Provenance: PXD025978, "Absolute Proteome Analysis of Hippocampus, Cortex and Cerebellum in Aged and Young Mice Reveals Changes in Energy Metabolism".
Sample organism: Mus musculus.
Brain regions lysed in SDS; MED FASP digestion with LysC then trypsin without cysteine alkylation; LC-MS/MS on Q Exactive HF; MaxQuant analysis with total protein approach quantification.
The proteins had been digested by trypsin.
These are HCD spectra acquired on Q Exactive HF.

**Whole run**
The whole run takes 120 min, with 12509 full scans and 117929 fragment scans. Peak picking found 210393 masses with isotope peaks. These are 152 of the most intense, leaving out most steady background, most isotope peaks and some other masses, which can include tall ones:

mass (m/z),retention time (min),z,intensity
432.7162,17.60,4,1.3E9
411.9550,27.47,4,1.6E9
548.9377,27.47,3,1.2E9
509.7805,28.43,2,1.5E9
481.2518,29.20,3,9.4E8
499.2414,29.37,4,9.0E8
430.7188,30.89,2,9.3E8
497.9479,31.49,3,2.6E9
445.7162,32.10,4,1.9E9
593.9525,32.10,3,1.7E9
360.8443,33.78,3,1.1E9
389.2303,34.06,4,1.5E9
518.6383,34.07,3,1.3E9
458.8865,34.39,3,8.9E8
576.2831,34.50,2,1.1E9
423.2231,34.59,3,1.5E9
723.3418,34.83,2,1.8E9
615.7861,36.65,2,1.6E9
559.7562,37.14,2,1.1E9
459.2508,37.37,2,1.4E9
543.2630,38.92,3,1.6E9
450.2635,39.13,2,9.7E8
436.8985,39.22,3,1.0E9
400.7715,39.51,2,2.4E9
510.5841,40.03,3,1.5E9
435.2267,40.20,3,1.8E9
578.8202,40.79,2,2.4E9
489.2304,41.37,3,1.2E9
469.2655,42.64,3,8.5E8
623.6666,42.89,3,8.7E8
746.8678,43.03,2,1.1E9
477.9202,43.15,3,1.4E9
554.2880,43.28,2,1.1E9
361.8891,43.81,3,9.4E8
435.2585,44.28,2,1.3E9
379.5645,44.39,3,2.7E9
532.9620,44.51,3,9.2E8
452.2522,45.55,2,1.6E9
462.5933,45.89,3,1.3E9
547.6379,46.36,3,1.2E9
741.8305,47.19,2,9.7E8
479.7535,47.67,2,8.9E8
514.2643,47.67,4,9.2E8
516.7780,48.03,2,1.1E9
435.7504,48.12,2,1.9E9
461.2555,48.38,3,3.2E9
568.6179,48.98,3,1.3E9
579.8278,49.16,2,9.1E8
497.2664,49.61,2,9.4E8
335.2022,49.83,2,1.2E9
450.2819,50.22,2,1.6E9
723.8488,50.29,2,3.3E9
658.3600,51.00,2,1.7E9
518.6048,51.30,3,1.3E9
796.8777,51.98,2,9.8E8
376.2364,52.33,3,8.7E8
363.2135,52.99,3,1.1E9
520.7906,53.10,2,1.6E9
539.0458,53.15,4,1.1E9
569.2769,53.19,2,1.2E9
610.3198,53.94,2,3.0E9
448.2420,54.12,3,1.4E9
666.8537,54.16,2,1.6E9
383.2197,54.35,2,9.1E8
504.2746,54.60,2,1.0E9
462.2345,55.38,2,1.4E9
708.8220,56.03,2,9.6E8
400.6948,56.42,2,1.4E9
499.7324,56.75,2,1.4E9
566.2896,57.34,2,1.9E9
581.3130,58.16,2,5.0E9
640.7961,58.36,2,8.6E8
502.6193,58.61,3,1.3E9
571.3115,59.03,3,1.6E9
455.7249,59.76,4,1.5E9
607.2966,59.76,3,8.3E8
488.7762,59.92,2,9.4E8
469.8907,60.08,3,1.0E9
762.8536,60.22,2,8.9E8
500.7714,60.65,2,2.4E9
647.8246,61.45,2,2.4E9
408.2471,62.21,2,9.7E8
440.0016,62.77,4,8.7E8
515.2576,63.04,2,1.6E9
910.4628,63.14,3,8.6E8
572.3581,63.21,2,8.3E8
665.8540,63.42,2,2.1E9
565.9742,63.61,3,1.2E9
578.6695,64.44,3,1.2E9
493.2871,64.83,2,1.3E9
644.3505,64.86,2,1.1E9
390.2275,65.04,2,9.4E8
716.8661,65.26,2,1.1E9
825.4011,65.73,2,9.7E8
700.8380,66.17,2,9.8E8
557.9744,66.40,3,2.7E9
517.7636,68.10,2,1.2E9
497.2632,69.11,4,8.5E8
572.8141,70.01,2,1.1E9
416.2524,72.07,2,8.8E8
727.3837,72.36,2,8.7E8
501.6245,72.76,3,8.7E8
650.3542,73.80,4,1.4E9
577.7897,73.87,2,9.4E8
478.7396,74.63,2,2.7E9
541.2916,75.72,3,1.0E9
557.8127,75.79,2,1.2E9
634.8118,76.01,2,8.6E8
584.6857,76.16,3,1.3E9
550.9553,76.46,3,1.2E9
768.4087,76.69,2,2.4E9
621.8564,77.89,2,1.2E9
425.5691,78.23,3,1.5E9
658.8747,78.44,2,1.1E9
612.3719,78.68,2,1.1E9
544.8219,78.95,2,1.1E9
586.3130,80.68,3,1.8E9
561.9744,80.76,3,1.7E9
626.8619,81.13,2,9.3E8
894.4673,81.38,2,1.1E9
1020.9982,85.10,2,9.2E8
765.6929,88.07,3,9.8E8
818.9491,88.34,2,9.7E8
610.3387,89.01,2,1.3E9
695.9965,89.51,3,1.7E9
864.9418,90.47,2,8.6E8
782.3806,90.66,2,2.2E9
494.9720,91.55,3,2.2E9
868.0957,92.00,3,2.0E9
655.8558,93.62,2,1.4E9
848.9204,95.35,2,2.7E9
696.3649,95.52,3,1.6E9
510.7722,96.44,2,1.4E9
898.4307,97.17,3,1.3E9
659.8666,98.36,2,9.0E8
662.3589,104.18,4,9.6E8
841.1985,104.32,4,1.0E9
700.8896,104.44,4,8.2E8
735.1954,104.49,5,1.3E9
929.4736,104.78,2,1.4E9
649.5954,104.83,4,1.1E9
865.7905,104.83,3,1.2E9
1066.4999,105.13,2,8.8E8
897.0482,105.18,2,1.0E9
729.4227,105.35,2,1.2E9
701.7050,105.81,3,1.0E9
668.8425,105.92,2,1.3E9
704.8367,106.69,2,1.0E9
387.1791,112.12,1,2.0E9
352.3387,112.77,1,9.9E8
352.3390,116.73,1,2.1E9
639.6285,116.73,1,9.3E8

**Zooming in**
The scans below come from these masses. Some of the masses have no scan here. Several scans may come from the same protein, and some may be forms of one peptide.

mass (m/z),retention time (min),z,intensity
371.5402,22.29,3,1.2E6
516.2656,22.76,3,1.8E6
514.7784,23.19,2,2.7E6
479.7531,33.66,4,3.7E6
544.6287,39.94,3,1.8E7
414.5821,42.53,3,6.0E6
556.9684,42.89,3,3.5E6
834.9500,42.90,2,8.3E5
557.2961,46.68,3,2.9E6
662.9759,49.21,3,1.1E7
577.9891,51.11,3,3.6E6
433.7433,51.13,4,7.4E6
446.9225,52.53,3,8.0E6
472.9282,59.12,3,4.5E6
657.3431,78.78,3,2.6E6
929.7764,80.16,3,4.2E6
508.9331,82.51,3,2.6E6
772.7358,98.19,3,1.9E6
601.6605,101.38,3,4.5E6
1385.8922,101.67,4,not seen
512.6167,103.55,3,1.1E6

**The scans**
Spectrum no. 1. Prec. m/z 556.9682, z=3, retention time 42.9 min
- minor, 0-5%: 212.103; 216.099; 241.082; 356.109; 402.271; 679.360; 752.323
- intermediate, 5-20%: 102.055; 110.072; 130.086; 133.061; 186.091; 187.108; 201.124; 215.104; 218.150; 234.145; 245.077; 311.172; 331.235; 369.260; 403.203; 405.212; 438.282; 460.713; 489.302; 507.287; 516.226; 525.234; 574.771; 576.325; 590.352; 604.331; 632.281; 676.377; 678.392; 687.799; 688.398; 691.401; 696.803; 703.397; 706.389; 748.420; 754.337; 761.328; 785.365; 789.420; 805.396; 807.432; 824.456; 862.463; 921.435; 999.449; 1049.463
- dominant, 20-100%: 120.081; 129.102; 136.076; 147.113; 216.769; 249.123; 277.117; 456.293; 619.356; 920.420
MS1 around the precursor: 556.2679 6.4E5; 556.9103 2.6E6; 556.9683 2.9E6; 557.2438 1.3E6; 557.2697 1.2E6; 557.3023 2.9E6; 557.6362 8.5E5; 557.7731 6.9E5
Assignment: RLVSYSTNGTTSALAK
Assignment confidence: high
Assignments: y1-H2O (129.102) | y1-NH3 (130.086) | Y immonium (136.076) | y1 (147.113) | y2-NH3 (201.124) | y2 (218.150) | y3 (331.235) | b3 (369.260) | y4 (402.271) | b4-H2O (438.282) | b4 (456.293) | y5 (489.302) | y6 (590.352) | b5 (619.356) | a6 (678.392) | y7 (691.401) | b6 (706.389) | y8 (748.420) | b7-H2O (789.420) | b7 (807.432) | y9 (862.463)

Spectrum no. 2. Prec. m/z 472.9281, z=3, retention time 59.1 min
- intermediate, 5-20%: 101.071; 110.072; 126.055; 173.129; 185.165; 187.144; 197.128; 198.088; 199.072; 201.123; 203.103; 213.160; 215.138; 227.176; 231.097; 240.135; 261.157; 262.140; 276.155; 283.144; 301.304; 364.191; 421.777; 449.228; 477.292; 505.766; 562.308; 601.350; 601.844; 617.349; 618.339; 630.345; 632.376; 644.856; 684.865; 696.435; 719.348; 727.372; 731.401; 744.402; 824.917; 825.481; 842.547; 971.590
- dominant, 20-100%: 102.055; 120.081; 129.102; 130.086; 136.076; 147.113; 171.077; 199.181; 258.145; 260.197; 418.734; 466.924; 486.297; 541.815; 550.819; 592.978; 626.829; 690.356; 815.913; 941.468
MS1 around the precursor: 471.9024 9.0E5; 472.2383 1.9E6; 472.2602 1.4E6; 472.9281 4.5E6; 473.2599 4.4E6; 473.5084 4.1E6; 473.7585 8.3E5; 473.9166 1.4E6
Assignment: QSTEEAIRLLEK
Assignment confidence: high
Assignments: a1 (101.071) | E immonium (102.055) | y1-H2O (129.102) | y1-NH3 (130.086) | y1 (147.113) | b2-H2O (198.088) | b2-NH3 (199.072) | int. LL-CO (199.181) | int. TE-CO (203.103) | int. LL (227.176) | int. TE (231.097) | y2-H2O (258.145) | y2 (276.155) | y7^2 (421.777) | b8-H2O^2 (449.228) | prec-H2O^3 (466.924) | y8-H2O^2 (477.292) | y8^2 (486.297) | b9-H2O^2 (505.766) | y9-H2O^2 (541.815) | y9^2 (550.819) | b10-H2O^2 (562.308) | b11-H2O^2 (626.829) | y11^2 (644.856) | y7 (842.547) | y8 (971.590)

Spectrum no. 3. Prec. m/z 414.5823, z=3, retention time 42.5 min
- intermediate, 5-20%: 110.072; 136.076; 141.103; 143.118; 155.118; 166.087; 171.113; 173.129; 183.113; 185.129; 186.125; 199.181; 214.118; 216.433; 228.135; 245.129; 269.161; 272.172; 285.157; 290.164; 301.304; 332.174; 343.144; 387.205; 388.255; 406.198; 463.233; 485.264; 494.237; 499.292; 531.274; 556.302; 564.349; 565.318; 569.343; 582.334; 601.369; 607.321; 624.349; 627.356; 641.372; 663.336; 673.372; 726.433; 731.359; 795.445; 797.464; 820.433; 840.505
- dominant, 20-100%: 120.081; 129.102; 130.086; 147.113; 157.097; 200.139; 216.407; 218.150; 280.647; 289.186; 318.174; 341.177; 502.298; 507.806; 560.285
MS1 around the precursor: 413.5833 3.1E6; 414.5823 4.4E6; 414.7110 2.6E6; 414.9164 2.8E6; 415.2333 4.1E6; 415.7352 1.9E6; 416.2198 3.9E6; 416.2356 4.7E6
Assignment: NLSRGLVNVAAK
Assignment confidence: high
Assignments: y1-H2O (129.102) | y1-NH3 (130.086) | y1 (147.113) | a2 (200.139) | y2 (218.150) | b2 (228.135) | int. NVA (285.157) | y3 (289.186) | y4 (388.255) | y10-NH3^2 (499.292) | y5 (502.298) | y10^2 (507.806) | y11^2 (564.349) | y6 (601.369) | b6-NH3 (624.349) | b6 (641.372)

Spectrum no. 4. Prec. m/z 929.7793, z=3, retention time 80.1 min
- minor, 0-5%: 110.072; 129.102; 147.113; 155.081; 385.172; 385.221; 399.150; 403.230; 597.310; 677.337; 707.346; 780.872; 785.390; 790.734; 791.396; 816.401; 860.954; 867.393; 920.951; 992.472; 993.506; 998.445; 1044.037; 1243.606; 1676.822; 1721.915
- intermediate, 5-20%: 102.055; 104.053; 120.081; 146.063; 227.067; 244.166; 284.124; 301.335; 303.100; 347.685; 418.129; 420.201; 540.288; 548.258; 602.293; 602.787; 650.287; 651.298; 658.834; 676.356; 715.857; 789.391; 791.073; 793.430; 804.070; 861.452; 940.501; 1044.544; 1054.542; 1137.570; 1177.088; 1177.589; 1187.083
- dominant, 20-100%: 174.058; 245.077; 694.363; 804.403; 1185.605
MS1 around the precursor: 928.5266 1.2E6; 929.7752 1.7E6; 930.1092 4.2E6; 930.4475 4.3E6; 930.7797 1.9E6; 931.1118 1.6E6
Assignment: [Acetyl]-MEDPGETGAHPLGATNLNFVPGHQQK
Assignment confidence: high
Assignments: E immonium (102.055) | M immonium (104.053) | H immonium (110.072) | F immonium (120.081) | y1-H2O (129.102) | a1 (146.063) | y1 (147.113) | int. PG (155.081) | b1 (174.058) | int. ED-H2O (227.067) | int. ED (245.077) | int. PGE (284.124) | b2 (303.100) | y6^2 (347.685) | int. PGET (385.172) | y3-H2O (385.221) | int. EDPG (399.150) | y3 (403.230) | b3 (418.129) | int. PGHQ (420.201) | y4 (540.288) | int. PGHQQ (548.258) | y5 (597.310) | y6-NH3 (677.337) | y6 (694.363) | y23^3 (790.734) | y23^3 M+1 (791.073) | y7 (793.430) | y16^2 (860.954) | y16^2 M+1 (861.452) | b17^2 (867.393) | y8 (940.501) | y20^2 (1044.037) | y20^2 M+1 (1044.544) | y9 (1054.542) | y23-NH3^2 (1177.088) | y23-NH3^2 M+1 (1177.589) | y23^2 (1185.605)

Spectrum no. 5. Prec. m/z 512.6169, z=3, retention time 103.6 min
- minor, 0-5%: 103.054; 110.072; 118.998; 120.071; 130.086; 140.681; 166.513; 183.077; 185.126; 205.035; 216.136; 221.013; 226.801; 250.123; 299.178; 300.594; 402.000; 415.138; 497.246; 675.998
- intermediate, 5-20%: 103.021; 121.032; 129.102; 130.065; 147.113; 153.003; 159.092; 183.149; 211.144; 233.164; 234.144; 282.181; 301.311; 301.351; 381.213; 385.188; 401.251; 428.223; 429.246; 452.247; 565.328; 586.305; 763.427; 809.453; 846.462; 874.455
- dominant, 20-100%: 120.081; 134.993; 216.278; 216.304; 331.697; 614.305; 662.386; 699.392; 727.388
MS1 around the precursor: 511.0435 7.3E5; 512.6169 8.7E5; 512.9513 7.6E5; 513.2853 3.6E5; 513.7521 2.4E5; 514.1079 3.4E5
Assignment: RAAEWLFPLAFSK
Assignment confidence: high
Assignments: F immonium (120.081) | y1-H2O (129.102) | y1-NH3 (130.086) | y1 (147.113) | W immonium (159.092) | int. PL-CO (183.149) | int. LA (185.126) | int. PL (211.144) | y2-H2O (216.136) | y2 (234.144) | int. PLA (282.181) | b3 (299.178) | y6^2 (331.697) | y3 (381.213) | b4 (428.223) | int. FPLA (429.246) | y4 (452.247) | y5 (565.328) | a5 (586.305) | b5 (614.305) | y6 (662.386) | a6 (699.392) | b6 (727.388) | y7 (809.453) | a7 (846.462) | b7 (874.455)

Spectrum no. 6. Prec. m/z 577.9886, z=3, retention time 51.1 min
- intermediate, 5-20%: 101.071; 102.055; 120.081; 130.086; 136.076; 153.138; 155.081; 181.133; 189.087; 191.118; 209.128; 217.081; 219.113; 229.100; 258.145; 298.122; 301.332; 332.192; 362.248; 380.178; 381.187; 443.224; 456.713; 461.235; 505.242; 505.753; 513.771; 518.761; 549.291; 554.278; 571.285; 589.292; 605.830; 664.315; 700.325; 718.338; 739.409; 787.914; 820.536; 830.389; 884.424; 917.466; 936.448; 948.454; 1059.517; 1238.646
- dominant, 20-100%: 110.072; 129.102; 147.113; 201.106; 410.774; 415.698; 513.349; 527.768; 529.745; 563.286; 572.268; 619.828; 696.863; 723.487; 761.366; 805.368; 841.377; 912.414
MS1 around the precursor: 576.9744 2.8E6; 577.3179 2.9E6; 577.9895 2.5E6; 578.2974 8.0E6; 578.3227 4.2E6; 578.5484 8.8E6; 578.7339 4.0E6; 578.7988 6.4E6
Assignment: DQQRPSEAPPIPRLK
Assignment confidence: fairly high
Assignments: Q immonium (101.071) | E immonium (102.055) | y1-H2O (129.102) | y1-NH3 (130.086) | y1 (147.113) | y6^2 (362.248) | y7^2 (410.774) | b8^2 (456.713) | b9^2 (505.242) | y4 (513.349) | y6 (723.487) | y7 (820.536) | b7 (841.377) | a8 (884.424) | b8 (912.414)

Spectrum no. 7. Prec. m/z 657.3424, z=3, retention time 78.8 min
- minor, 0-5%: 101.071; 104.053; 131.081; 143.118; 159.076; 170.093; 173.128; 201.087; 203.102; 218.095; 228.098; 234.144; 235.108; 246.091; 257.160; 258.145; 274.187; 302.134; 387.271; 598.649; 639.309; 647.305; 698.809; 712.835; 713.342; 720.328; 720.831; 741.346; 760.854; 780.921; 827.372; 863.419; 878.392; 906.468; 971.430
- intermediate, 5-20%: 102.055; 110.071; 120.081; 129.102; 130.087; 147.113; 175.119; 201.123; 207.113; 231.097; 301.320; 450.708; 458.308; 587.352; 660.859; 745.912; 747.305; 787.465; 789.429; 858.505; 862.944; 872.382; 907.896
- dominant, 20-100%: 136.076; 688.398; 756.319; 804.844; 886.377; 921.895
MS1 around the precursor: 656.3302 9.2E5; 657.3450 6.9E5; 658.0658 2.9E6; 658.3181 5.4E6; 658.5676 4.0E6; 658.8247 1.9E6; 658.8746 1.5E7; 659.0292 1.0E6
Assignment: ASSFSGISILTRGDSIGSSK
Assignment confidence: fairly high
Assignments: F immonium (120.081) | y1-H2O (129.102) | y1-NH3 (130.087) | a2 (131.081) | y1 (147.113) | b2 (159.076) | b3-H2O (228.098) | y2 (234.144) | y13^2 (660.859) | y15^2 (745.912) | y16-NH3^2 (780.921) | y16^2 (789.429) | y9 (906.468)
Probable second peptide in the scan: GYFEDRRPSANCDPYAVTEAIVR, charge 4, m/z 658.07; its peaks: y1 (175.119) | y2 (274.187) | y3 (387.271) | y4 (458.308) | y5 (587.352) | y6 (688.398) | y7 (787.465) | y8 (858.505)

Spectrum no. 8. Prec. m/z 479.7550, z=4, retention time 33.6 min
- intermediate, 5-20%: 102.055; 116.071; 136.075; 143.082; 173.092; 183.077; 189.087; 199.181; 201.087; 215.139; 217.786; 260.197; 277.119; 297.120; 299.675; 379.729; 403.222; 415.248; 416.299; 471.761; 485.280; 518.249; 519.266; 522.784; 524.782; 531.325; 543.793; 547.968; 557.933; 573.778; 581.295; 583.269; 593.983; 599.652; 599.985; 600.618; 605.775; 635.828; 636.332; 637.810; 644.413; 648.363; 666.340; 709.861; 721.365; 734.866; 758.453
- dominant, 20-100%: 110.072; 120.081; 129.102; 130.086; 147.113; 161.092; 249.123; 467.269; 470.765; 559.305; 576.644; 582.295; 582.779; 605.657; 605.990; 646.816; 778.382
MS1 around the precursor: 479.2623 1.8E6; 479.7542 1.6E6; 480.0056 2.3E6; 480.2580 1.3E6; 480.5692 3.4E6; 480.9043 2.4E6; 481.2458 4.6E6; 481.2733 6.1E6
Assignment: TSSTRIPEQRFSEHIK
Assignment confidence: fairly high
Assignments: E immonium (102.055) | H immonium (110.072) | F immonium (120.081) | y1-H2O (129.102) | y1-NH3 (130.086) | y1 (147.113) | a2 (161.092) | b2 (189.087) | y2 (260.197) | int. QRFS (519.266) | y8^2 (522.784) | y14^3 (576.644) | y15^3 (605.657) | y15^3 M+1 (605.990) | y10^2 (635.828) | y10^2 M+1 (636.332)

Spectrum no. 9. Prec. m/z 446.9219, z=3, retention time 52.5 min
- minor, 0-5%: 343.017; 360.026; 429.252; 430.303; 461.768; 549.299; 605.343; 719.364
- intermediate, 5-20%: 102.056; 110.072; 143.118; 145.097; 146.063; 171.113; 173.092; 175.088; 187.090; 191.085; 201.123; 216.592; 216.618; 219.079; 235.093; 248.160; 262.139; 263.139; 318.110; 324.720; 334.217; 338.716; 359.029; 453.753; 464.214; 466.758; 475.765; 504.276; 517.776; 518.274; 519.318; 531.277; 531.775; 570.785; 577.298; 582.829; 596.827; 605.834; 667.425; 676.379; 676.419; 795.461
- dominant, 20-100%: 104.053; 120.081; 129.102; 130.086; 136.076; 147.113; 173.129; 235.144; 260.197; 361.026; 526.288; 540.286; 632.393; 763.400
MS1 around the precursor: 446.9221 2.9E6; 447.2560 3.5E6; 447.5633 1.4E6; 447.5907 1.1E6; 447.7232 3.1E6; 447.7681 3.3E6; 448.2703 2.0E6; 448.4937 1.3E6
Assignment: RFFRELTELK
Assignment confidence: fairly high
Assignments: E immonium (102.056) | F immonium (120.081) | y1-H2O (129.102) | y1-NH3 (130.086) | y1 (147.113) | y2 (260.197) | b7-H2O^2 (466.758) | b7^2 (475.765) | b8-H2O^2 (531.277) | b8-NH3^2 (531.775) | b8^2 (540.286) | y9-H2O^2 (582.829) | b9^2 (596.827) | b5-NH3 (719.364)

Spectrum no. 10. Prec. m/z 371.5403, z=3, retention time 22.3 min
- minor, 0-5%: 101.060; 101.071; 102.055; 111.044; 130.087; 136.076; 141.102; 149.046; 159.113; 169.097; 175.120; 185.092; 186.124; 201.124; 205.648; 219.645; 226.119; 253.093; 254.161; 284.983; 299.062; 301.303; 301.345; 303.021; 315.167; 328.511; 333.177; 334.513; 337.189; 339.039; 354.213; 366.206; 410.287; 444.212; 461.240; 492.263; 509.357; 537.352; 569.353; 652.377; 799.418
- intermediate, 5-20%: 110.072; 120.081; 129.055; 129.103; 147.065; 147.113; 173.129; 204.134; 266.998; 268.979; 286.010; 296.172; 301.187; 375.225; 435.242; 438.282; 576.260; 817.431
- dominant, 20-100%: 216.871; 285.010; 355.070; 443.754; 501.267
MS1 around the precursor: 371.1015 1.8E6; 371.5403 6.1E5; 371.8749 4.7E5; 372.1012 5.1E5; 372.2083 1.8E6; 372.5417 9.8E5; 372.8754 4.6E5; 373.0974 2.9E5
Assignment: PRIAVDQEGK
Assignment confidence: fairly high
Assignments: Q immonium (101.071) | E immonium (102.055) | y1-H2O (129.103) | y1-NH3 (130.087) | y1 (147.113) | b3-H2O^2 (175.120) | y2-H2O (186.124) | y2 (204.134) | b4^2 (219.645) | b2 (254.161) | y3-H2O (315.167) | y3 (333.177) | a4 (410.287) | b4 (438.282) | y4-NH3 (444.212) | y4 (461.240) | a5 (509.357) | b5 (537.352) | y5 (576.260) | b6 (652.377)

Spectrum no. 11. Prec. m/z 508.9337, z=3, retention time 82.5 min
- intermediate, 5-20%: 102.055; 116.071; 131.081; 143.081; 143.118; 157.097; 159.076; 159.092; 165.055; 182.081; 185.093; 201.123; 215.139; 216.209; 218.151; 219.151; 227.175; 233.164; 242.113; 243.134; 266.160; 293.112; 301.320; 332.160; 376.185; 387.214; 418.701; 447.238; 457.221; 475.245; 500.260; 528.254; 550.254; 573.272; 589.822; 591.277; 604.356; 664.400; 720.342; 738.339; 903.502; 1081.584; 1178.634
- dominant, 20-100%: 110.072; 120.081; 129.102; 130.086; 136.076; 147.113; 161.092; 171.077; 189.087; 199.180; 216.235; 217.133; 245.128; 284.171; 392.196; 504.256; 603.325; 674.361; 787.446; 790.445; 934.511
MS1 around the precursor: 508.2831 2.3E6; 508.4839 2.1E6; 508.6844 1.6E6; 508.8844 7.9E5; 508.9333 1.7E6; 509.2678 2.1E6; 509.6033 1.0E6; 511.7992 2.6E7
Assignment: TSASPFFLAVGYHK
Assignment confidence: high
Assignments: H immonium (110.072) | F immonium (120.081) | y1-H2O (129.102) | y1-NH3 (130.086) | int. SA-CO (131.081) | Y immonium (136.076) | y1 (147.113) | int. VG (157.097) | int. SA (159.076) | a2 (161.092) | b2-H2O (171.077) | int. SP (185.093) | b2 (189.087) | int. PF-CO (217.133) | b3-H2O (242.113) | int. PF (245.128) | y2-H2O (266.160) | y2 (284.171) | int. SPF (332.160) | int. PFF (392.196) | y3 (447.238) | int. VGYH (457.221) | y4 (504.256) | y10^2 (589.822) | b6 (591.277) | y5 (603.325) | y6 (674.361) | b7 (738.339) | y7 (787.446) | y8 (934.511) | y9 (1081.584) | y10 (1178.634)

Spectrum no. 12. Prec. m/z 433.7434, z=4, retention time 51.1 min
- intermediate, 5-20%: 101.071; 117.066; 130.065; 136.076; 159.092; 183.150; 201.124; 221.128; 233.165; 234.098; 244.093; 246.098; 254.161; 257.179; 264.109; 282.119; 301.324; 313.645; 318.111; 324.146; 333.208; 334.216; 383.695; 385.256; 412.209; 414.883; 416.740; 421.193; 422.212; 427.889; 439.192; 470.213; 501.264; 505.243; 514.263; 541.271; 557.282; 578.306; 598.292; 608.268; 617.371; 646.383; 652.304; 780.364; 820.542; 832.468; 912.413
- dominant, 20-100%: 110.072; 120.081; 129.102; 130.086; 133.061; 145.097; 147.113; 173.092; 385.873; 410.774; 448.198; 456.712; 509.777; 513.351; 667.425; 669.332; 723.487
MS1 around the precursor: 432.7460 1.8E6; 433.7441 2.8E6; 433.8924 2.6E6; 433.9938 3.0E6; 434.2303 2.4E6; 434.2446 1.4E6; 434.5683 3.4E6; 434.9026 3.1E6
The same neutral mass as scan 6, at another charge and at about the same time. Shared peaks include that scan's b8, b8^2, b9^2, y1, y4, y6, y7 and y7^2.
Assignment: DQQRPSEAPPIPRLK
Assignment confidence: fairly high
Assignments: Q immonium (101.071) | y1-H2O (129.102) | y1-NH3 (130.086) | y1 (147.113) | b2 (244.093) | y4^2 (257.179) | y7^2 (410.774) | b7^2 (421.193) | b8-NH3^2 (448.198) | b8^2 (456.712) | b9^2 (505.243) | y4 (513.351) | y6 (723.487) | y7 (820.542) | b8 (912.413)

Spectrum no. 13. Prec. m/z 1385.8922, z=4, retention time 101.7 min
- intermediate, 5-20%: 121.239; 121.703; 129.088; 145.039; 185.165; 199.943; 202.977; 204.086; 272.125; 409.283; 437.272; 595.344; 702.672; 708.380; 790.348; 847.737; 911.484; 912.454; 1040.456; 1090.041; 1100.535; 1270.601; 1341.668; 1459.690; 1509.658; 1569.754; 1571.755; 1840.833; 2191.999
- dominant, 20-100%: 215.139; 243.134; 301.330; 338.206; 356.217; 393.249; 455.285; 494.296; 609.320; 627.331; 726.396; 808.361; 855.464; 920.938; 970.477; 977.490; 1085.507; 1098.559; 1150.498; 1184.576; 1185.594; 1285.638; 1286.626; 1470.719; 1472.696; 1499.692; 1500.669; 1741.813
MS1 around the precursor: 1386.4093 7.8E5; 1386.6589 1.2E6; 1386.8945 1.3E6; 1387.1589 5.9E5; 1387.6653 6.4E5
Assignment: not identified

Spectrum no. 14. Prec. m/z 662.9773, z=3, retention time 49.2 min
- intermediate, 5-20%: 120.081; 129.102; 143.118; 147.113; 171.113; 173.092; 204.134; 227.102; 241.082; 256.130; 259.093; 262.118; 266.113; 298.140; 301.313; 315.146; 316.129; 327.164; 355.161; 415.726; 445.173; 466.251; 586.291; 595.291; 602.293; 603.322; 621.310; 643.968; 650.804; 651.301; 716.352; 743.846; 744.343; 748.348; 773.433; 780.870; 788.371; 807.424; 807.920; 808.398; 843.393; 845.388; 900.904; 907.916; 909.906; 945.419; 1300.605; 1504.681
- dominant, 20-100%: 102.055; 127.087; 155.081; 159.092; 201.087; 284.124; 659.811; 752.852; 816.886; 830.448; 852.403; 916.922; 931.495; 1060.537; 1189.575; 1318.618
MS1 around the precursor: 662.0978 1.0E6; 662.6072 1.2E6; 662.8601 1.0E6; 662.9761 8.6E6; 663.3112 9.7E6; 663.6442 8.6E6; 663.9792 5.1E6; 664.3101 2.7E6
Assignment: GPEAGAWEEETGGLNREGK
Assignment confidence: high
Assignments: E immonium (102.055) | a2 (127.087) | y1-H2O (129.102) | int. GL-CO (143.118) | y1 (147.113) | b2 (155.081) | W immonium (159.092) | int. GL (171.113) | int. EA-CO (173.092) | int. EA (201.087) | y2 (204.134) | int. PE (227.102) | int. EE-H2O (241.082) | a3 (256.130) | int. EE (259.093) | b3-H2O (266.113) | b3 (284.124) | int. PEA (298.140) | int. GAW (315.146) | int. WE (316.129) | a4 (327.164) | b4 (355.161) | y8^2 (415.726) | int. WEE (445.173) | y9^2 (466.251) | y5-NH3 (586.291) | y11^2 (595.291) | y5 (603.322) | y18^3 (643.968) | y12-H2O^2 (650.804) | y12-H2O^2 M+1 (651.301) | y12^2 (659.811) | y13-H2O^2 (743.846) | y13-NH3^2 (744.343) | y13^2 (752.852) | y7 (773.433) | y14^2 (788.371) | y15^2 (816.886) | y8 (830.448) | y16-H2O^2 (843.393) | y16^2 (852.403) | y17-H2O^2 (907.916) | y17^2 (916.922) | y9 (931.495) | y10 (1060.537) | y11 (1189.575) | y12-H2O (1300.605) | y12 (1318.618)

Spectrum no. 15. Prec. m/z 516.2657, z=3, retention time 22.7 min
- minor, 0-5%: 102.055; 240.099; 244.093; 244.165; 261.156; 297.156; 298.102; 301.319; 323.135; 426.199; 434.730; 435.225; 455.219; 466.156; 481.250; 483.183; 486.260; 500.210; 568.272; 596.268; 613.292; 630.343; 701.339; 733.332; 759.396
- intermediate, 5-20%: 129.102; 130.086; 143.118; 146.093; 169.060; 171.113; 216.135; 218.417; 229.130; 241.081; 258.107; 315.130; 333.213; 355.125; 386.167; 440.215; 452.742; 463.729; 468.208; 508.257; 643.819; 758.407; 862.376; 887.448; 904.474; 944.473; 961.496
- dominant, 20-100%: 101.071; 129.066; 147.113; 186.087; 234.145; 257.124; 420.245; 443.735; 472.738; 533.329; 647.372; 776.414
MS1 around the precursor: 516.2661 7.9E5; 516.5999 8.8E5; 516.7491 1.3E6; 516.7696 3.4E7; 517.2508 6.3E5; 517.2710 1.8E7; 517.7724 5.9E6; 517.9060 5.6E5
Assignment: no reliable match
Several fragments fit a peptide of similar m/z: AGQENISVSK, charge 2, m/z 516.77; its peaks: b2 (129.066) | y1 (147.113) | y2 (234.145) | b3 (257.124) | y3 (333.213) | b4 (386.167) | y4 (420.245) | b5 (500.210) | y5 (533.329) | b6 (613.292) | y6 (647.372) | y7 (776.414) | y8 (904.474) | y9 (961.496)

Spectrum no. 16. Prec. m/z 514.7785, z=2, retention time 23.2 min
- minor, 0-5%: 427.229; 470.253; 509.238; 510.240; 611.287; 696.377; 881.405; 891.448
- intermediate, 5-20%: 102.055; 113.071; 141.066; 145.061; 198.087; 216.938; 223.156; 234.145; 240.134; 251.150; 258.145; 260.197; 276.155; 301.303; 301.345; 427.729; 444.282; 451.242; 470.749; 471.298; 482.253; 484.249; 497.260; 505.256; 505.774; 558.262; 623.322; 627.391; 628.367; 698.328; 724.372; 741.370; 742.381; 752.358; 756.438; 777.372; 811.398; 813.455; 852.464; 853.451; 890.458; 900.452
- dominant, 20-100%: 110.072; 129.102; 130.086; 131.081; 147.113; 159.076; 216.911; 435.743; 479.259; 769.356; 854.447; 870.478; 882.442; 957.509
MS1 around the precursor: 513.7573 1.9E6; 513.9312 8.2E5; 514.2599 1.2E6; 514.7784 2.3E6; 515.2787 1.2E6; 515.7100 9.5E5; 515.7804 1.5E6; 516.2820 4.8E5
Assignment: unidentified

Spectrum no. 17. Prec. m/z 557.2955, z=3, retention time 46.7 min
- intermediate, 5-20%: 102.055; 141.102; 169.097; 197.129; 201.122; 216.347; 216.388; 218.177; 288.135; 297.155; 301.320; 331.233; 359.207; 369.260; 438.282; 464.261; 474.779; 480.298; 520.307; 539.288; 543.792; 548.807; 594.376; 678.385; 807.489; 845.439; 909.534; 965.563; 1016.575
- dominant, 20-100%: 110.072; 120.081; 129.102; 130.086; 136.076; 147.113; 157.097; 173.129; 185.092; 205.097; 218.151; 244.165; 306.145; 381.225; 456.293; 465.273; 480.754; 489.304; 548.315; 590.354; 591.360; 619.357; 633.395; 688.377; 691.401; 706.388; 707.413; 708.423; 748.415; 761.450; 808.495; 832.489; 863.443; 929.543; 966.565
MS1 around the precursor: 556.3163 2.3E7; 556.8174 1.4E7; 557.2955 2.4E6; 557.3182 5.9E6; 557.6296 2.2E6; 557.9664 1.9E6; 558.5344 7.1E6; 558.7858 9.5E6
Relative to scan 1, the neutral mass is about 0.98 Da heavier. Shared peaks include that scan's b6, y1, y2, y3, y5, y6, y7 and y8. Shifted by that mass: that scan's y9 to 863.443.
Assignment: RLVSYSTN[Deamidated]GTTSALAK
Assignment confidence: high
Assignments: y1-H2O (129.102) | y1-NH3 (130.086) | Y immonium (136.076) | y1 (147.113) | y2-NH3 (201.122) | y2 (218.151) | y3 (331.233) | b3 (369.260) | b4-H2O (438.282) | b4 (456.293) | y5 (489.304) | y6 (590.354) | a5 (591.360) | b5 (619.357) | b6-H2O (688.377) | y7 (691.401) | b6 (706.388) | y8 (748.415) | y9-H2O (845.439) | y9 (863.443)

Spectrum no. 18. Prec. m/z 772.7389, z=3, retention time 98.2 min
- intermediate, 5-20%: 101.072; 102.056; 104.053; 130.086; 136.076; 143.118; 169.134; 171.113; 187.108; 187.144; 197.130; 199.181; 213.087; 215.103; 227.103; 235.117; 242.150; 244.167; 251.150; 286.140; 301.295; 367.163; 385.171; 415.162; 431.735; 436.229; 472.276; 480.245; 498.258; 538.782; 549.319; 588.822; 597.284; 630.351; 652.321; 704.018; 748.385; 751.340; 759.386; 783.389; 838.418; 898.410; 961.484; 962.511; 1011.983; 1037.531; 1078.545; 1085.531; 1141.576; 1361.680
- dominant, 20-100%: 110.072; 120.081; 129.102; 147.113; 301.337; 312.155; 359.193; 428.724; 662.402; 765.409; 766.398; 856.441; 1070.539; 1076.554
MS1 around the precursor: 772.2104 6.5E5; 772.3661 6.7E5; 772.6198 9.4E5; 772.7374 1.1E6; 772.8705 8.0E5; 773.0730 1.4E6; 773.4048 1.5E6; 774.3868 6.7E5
Assignment: LHANLLCPVDVADVPEGTLPDK
Assignment confidence: fairly high
Assignments: E immonium (102.056) | H immonium (110.072) | y1-H2O (129.102) | y1-NH3 (130.086) | int. VA-CO (143.118) | y1 (147.113) | int. PV-CO (169.134) | int. VA (171.113) | int. VD-CO (187.108) | int. PV (197.130) | int. PD (213.087) | int. VD (215.103) | int. PE (227.103) | b2 (251.150) | int. DVA (286.140) | int. PVD (312.155) | y3 (359.193) | int. PEGT (385.171) | int. CPVD (415.162) | y8^2 (428.724) | b8^2 (431.735) | b4 (436.229) | y4 (472.276) | int. PEGTL (498.258) | b10^2 (538.782) | b5 (549.319) | int. PVDVAD (597.284) | y6 (630.351) | b6 (662.402) | b7-NH3 (748.385) | y7 (759.386) | b7 (765.409) | y8 (856.441) | y10 (1070.539) | b10 (1076.554) | y11 (1141.576) | b13 (1361.680)

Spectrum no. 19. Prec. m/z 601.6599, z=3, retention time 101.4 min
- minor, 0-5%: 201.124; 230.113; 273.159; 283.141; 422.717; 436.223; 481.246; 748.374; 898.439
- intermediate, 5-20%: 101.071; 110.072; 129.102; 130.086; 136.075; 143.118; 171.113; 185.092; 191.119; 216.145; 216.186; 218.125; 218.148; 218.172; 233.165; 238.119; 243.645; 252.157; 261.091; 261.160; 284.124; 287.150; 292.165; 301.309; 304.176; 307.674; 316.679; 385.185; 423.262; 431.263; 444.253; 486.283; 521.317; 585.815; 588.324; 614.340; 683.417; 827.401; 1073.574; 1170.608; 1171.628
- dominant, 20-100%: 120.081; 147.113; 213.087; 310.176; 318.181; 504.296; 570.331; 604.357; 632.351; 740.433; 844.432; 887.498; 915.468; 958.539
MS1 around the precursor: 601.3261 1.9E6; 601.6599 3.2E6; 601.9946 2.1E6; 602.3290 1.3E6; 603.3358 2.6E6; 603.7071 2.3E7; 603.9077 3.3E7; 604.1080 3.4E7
Assignment: FRVTQPDAFGLFLYK via the M+1 peak
Assignment confidence: high
Assignments: Q immonium (101.071) | F immonium (120.081) | y1-H2O (129.102) | y1-NH3 (130.086) | Y immonium (136.075) | int. GL-CO (143.118) | y1 (147.113) | int. GL (171.113) | int. PD-CO (185.092) | int. VT (201.124) | int. PD (213.087) | int. TQ (230.113) | int. LF-CO (233.165) | b4-H2O^2 (243.645) | int. LF (261.160) | int. PDA (284.124) | b2-NH3 (287.150) | y2-H2O (292.165) | b2 (304.176) | b5-H2O^2 (307.674) | y2 (310.176) | b5^2 (316.679) | int. FGL (318.181) | b7^2 (422.717) | y3 (423.262) | int. GLFL (431.263) | y7^2 (444.253) | b4-H2O (486.283) | b4 (504.296) | y4 (570.331) | y10^2 (585.815) | a5 (604.357) | b5-H2O (614.340) | b5 (632.351) | y5 (683.417) | y6 (740.433) | b7-NH3 (827.401) | b7 (844.432) | y7 (887.498) | b8-NH3 (898.439) | b8 (915.468) | y8 (958.539) | y9 (1073.574) | y10 (1170.608)

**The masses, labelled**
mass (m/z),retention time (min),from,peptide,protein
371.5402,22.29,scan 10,PRIAVDQEGK,Rin1
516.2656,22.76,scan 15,unknown,-
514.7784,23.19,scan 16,unknown,-
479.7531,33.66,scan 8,TSSTRIPEQRFSEHIK,R3hdm2
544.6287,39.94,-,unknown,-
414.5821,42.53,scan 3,NLSRGLVNVAAK,Fibp
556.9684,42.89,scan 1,RLVSYSTNGTTSALAK,Sarm1
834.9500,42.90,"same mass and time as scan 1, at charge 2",RLVSYSTNGTTSALAK,Sarm1
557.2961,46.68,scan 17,RLVSYSTN[Deamidated]GTTSALAK,Sarm1
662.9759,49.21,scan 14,GPEAGAWEEETGGLNREGK,Rin1
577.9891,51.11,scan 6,DQQRPSEAPPIPRLK,Rin1
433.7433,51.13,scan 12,DQQRPSEAPPIPRLK,Rin1
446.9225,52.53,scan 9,RFFRELTELK,Sarm1
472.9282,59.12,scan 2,QSTEEAIRLLEK,Ids
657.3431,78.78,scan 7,ASSFSGISILTRGDSIGSSK,R3hdm2
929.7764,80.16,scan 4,[Acetyl]-MEDPGETGAHPLGATNLNFVPGHQQK,Rin1
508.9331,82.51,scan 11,TSASPFFLAVGYHK,Ids
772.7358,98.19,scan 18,LHANLLCPVDVADVPEGTLPDK,Ids
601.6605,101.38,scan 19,FRVTQPDAFGLFLYK via the M+1 peak,Rin1
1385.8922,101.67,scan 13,unknown,-
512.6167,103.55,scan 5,RAAEWLFPLAFSK,Sarm1

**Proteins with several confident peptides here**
- Scans 1, 5, 9 and 17: 3 peptides of NAD(+) hydrolase SARM1 (Sarm1, Q6PDS3). These scans cover residues 249-261, 376-391 and 465-474 of its 724 residues.
- Scans 2, 11 and 18: 3 peptides of Iduronate 2-sulfatase (Ids, Q08890). These scans cover residues 180-213 and 216-229 of its 552 residues.
- Scans 4, 6, 10, 12, 14 and 19: 5 peptides of Ras and Rab interactor 1 (Rin1, Q921Q7). These scans cover residues 1-26, 181-195, 652-666 and 712-740 of its 763 residues.
- Scans 7 and 8: 2 peptides of R3H domain-containing protein 2 (R3hdm2, Q80TM6). These scans cover residues 229-244 and 379-398 of its 1044 residues.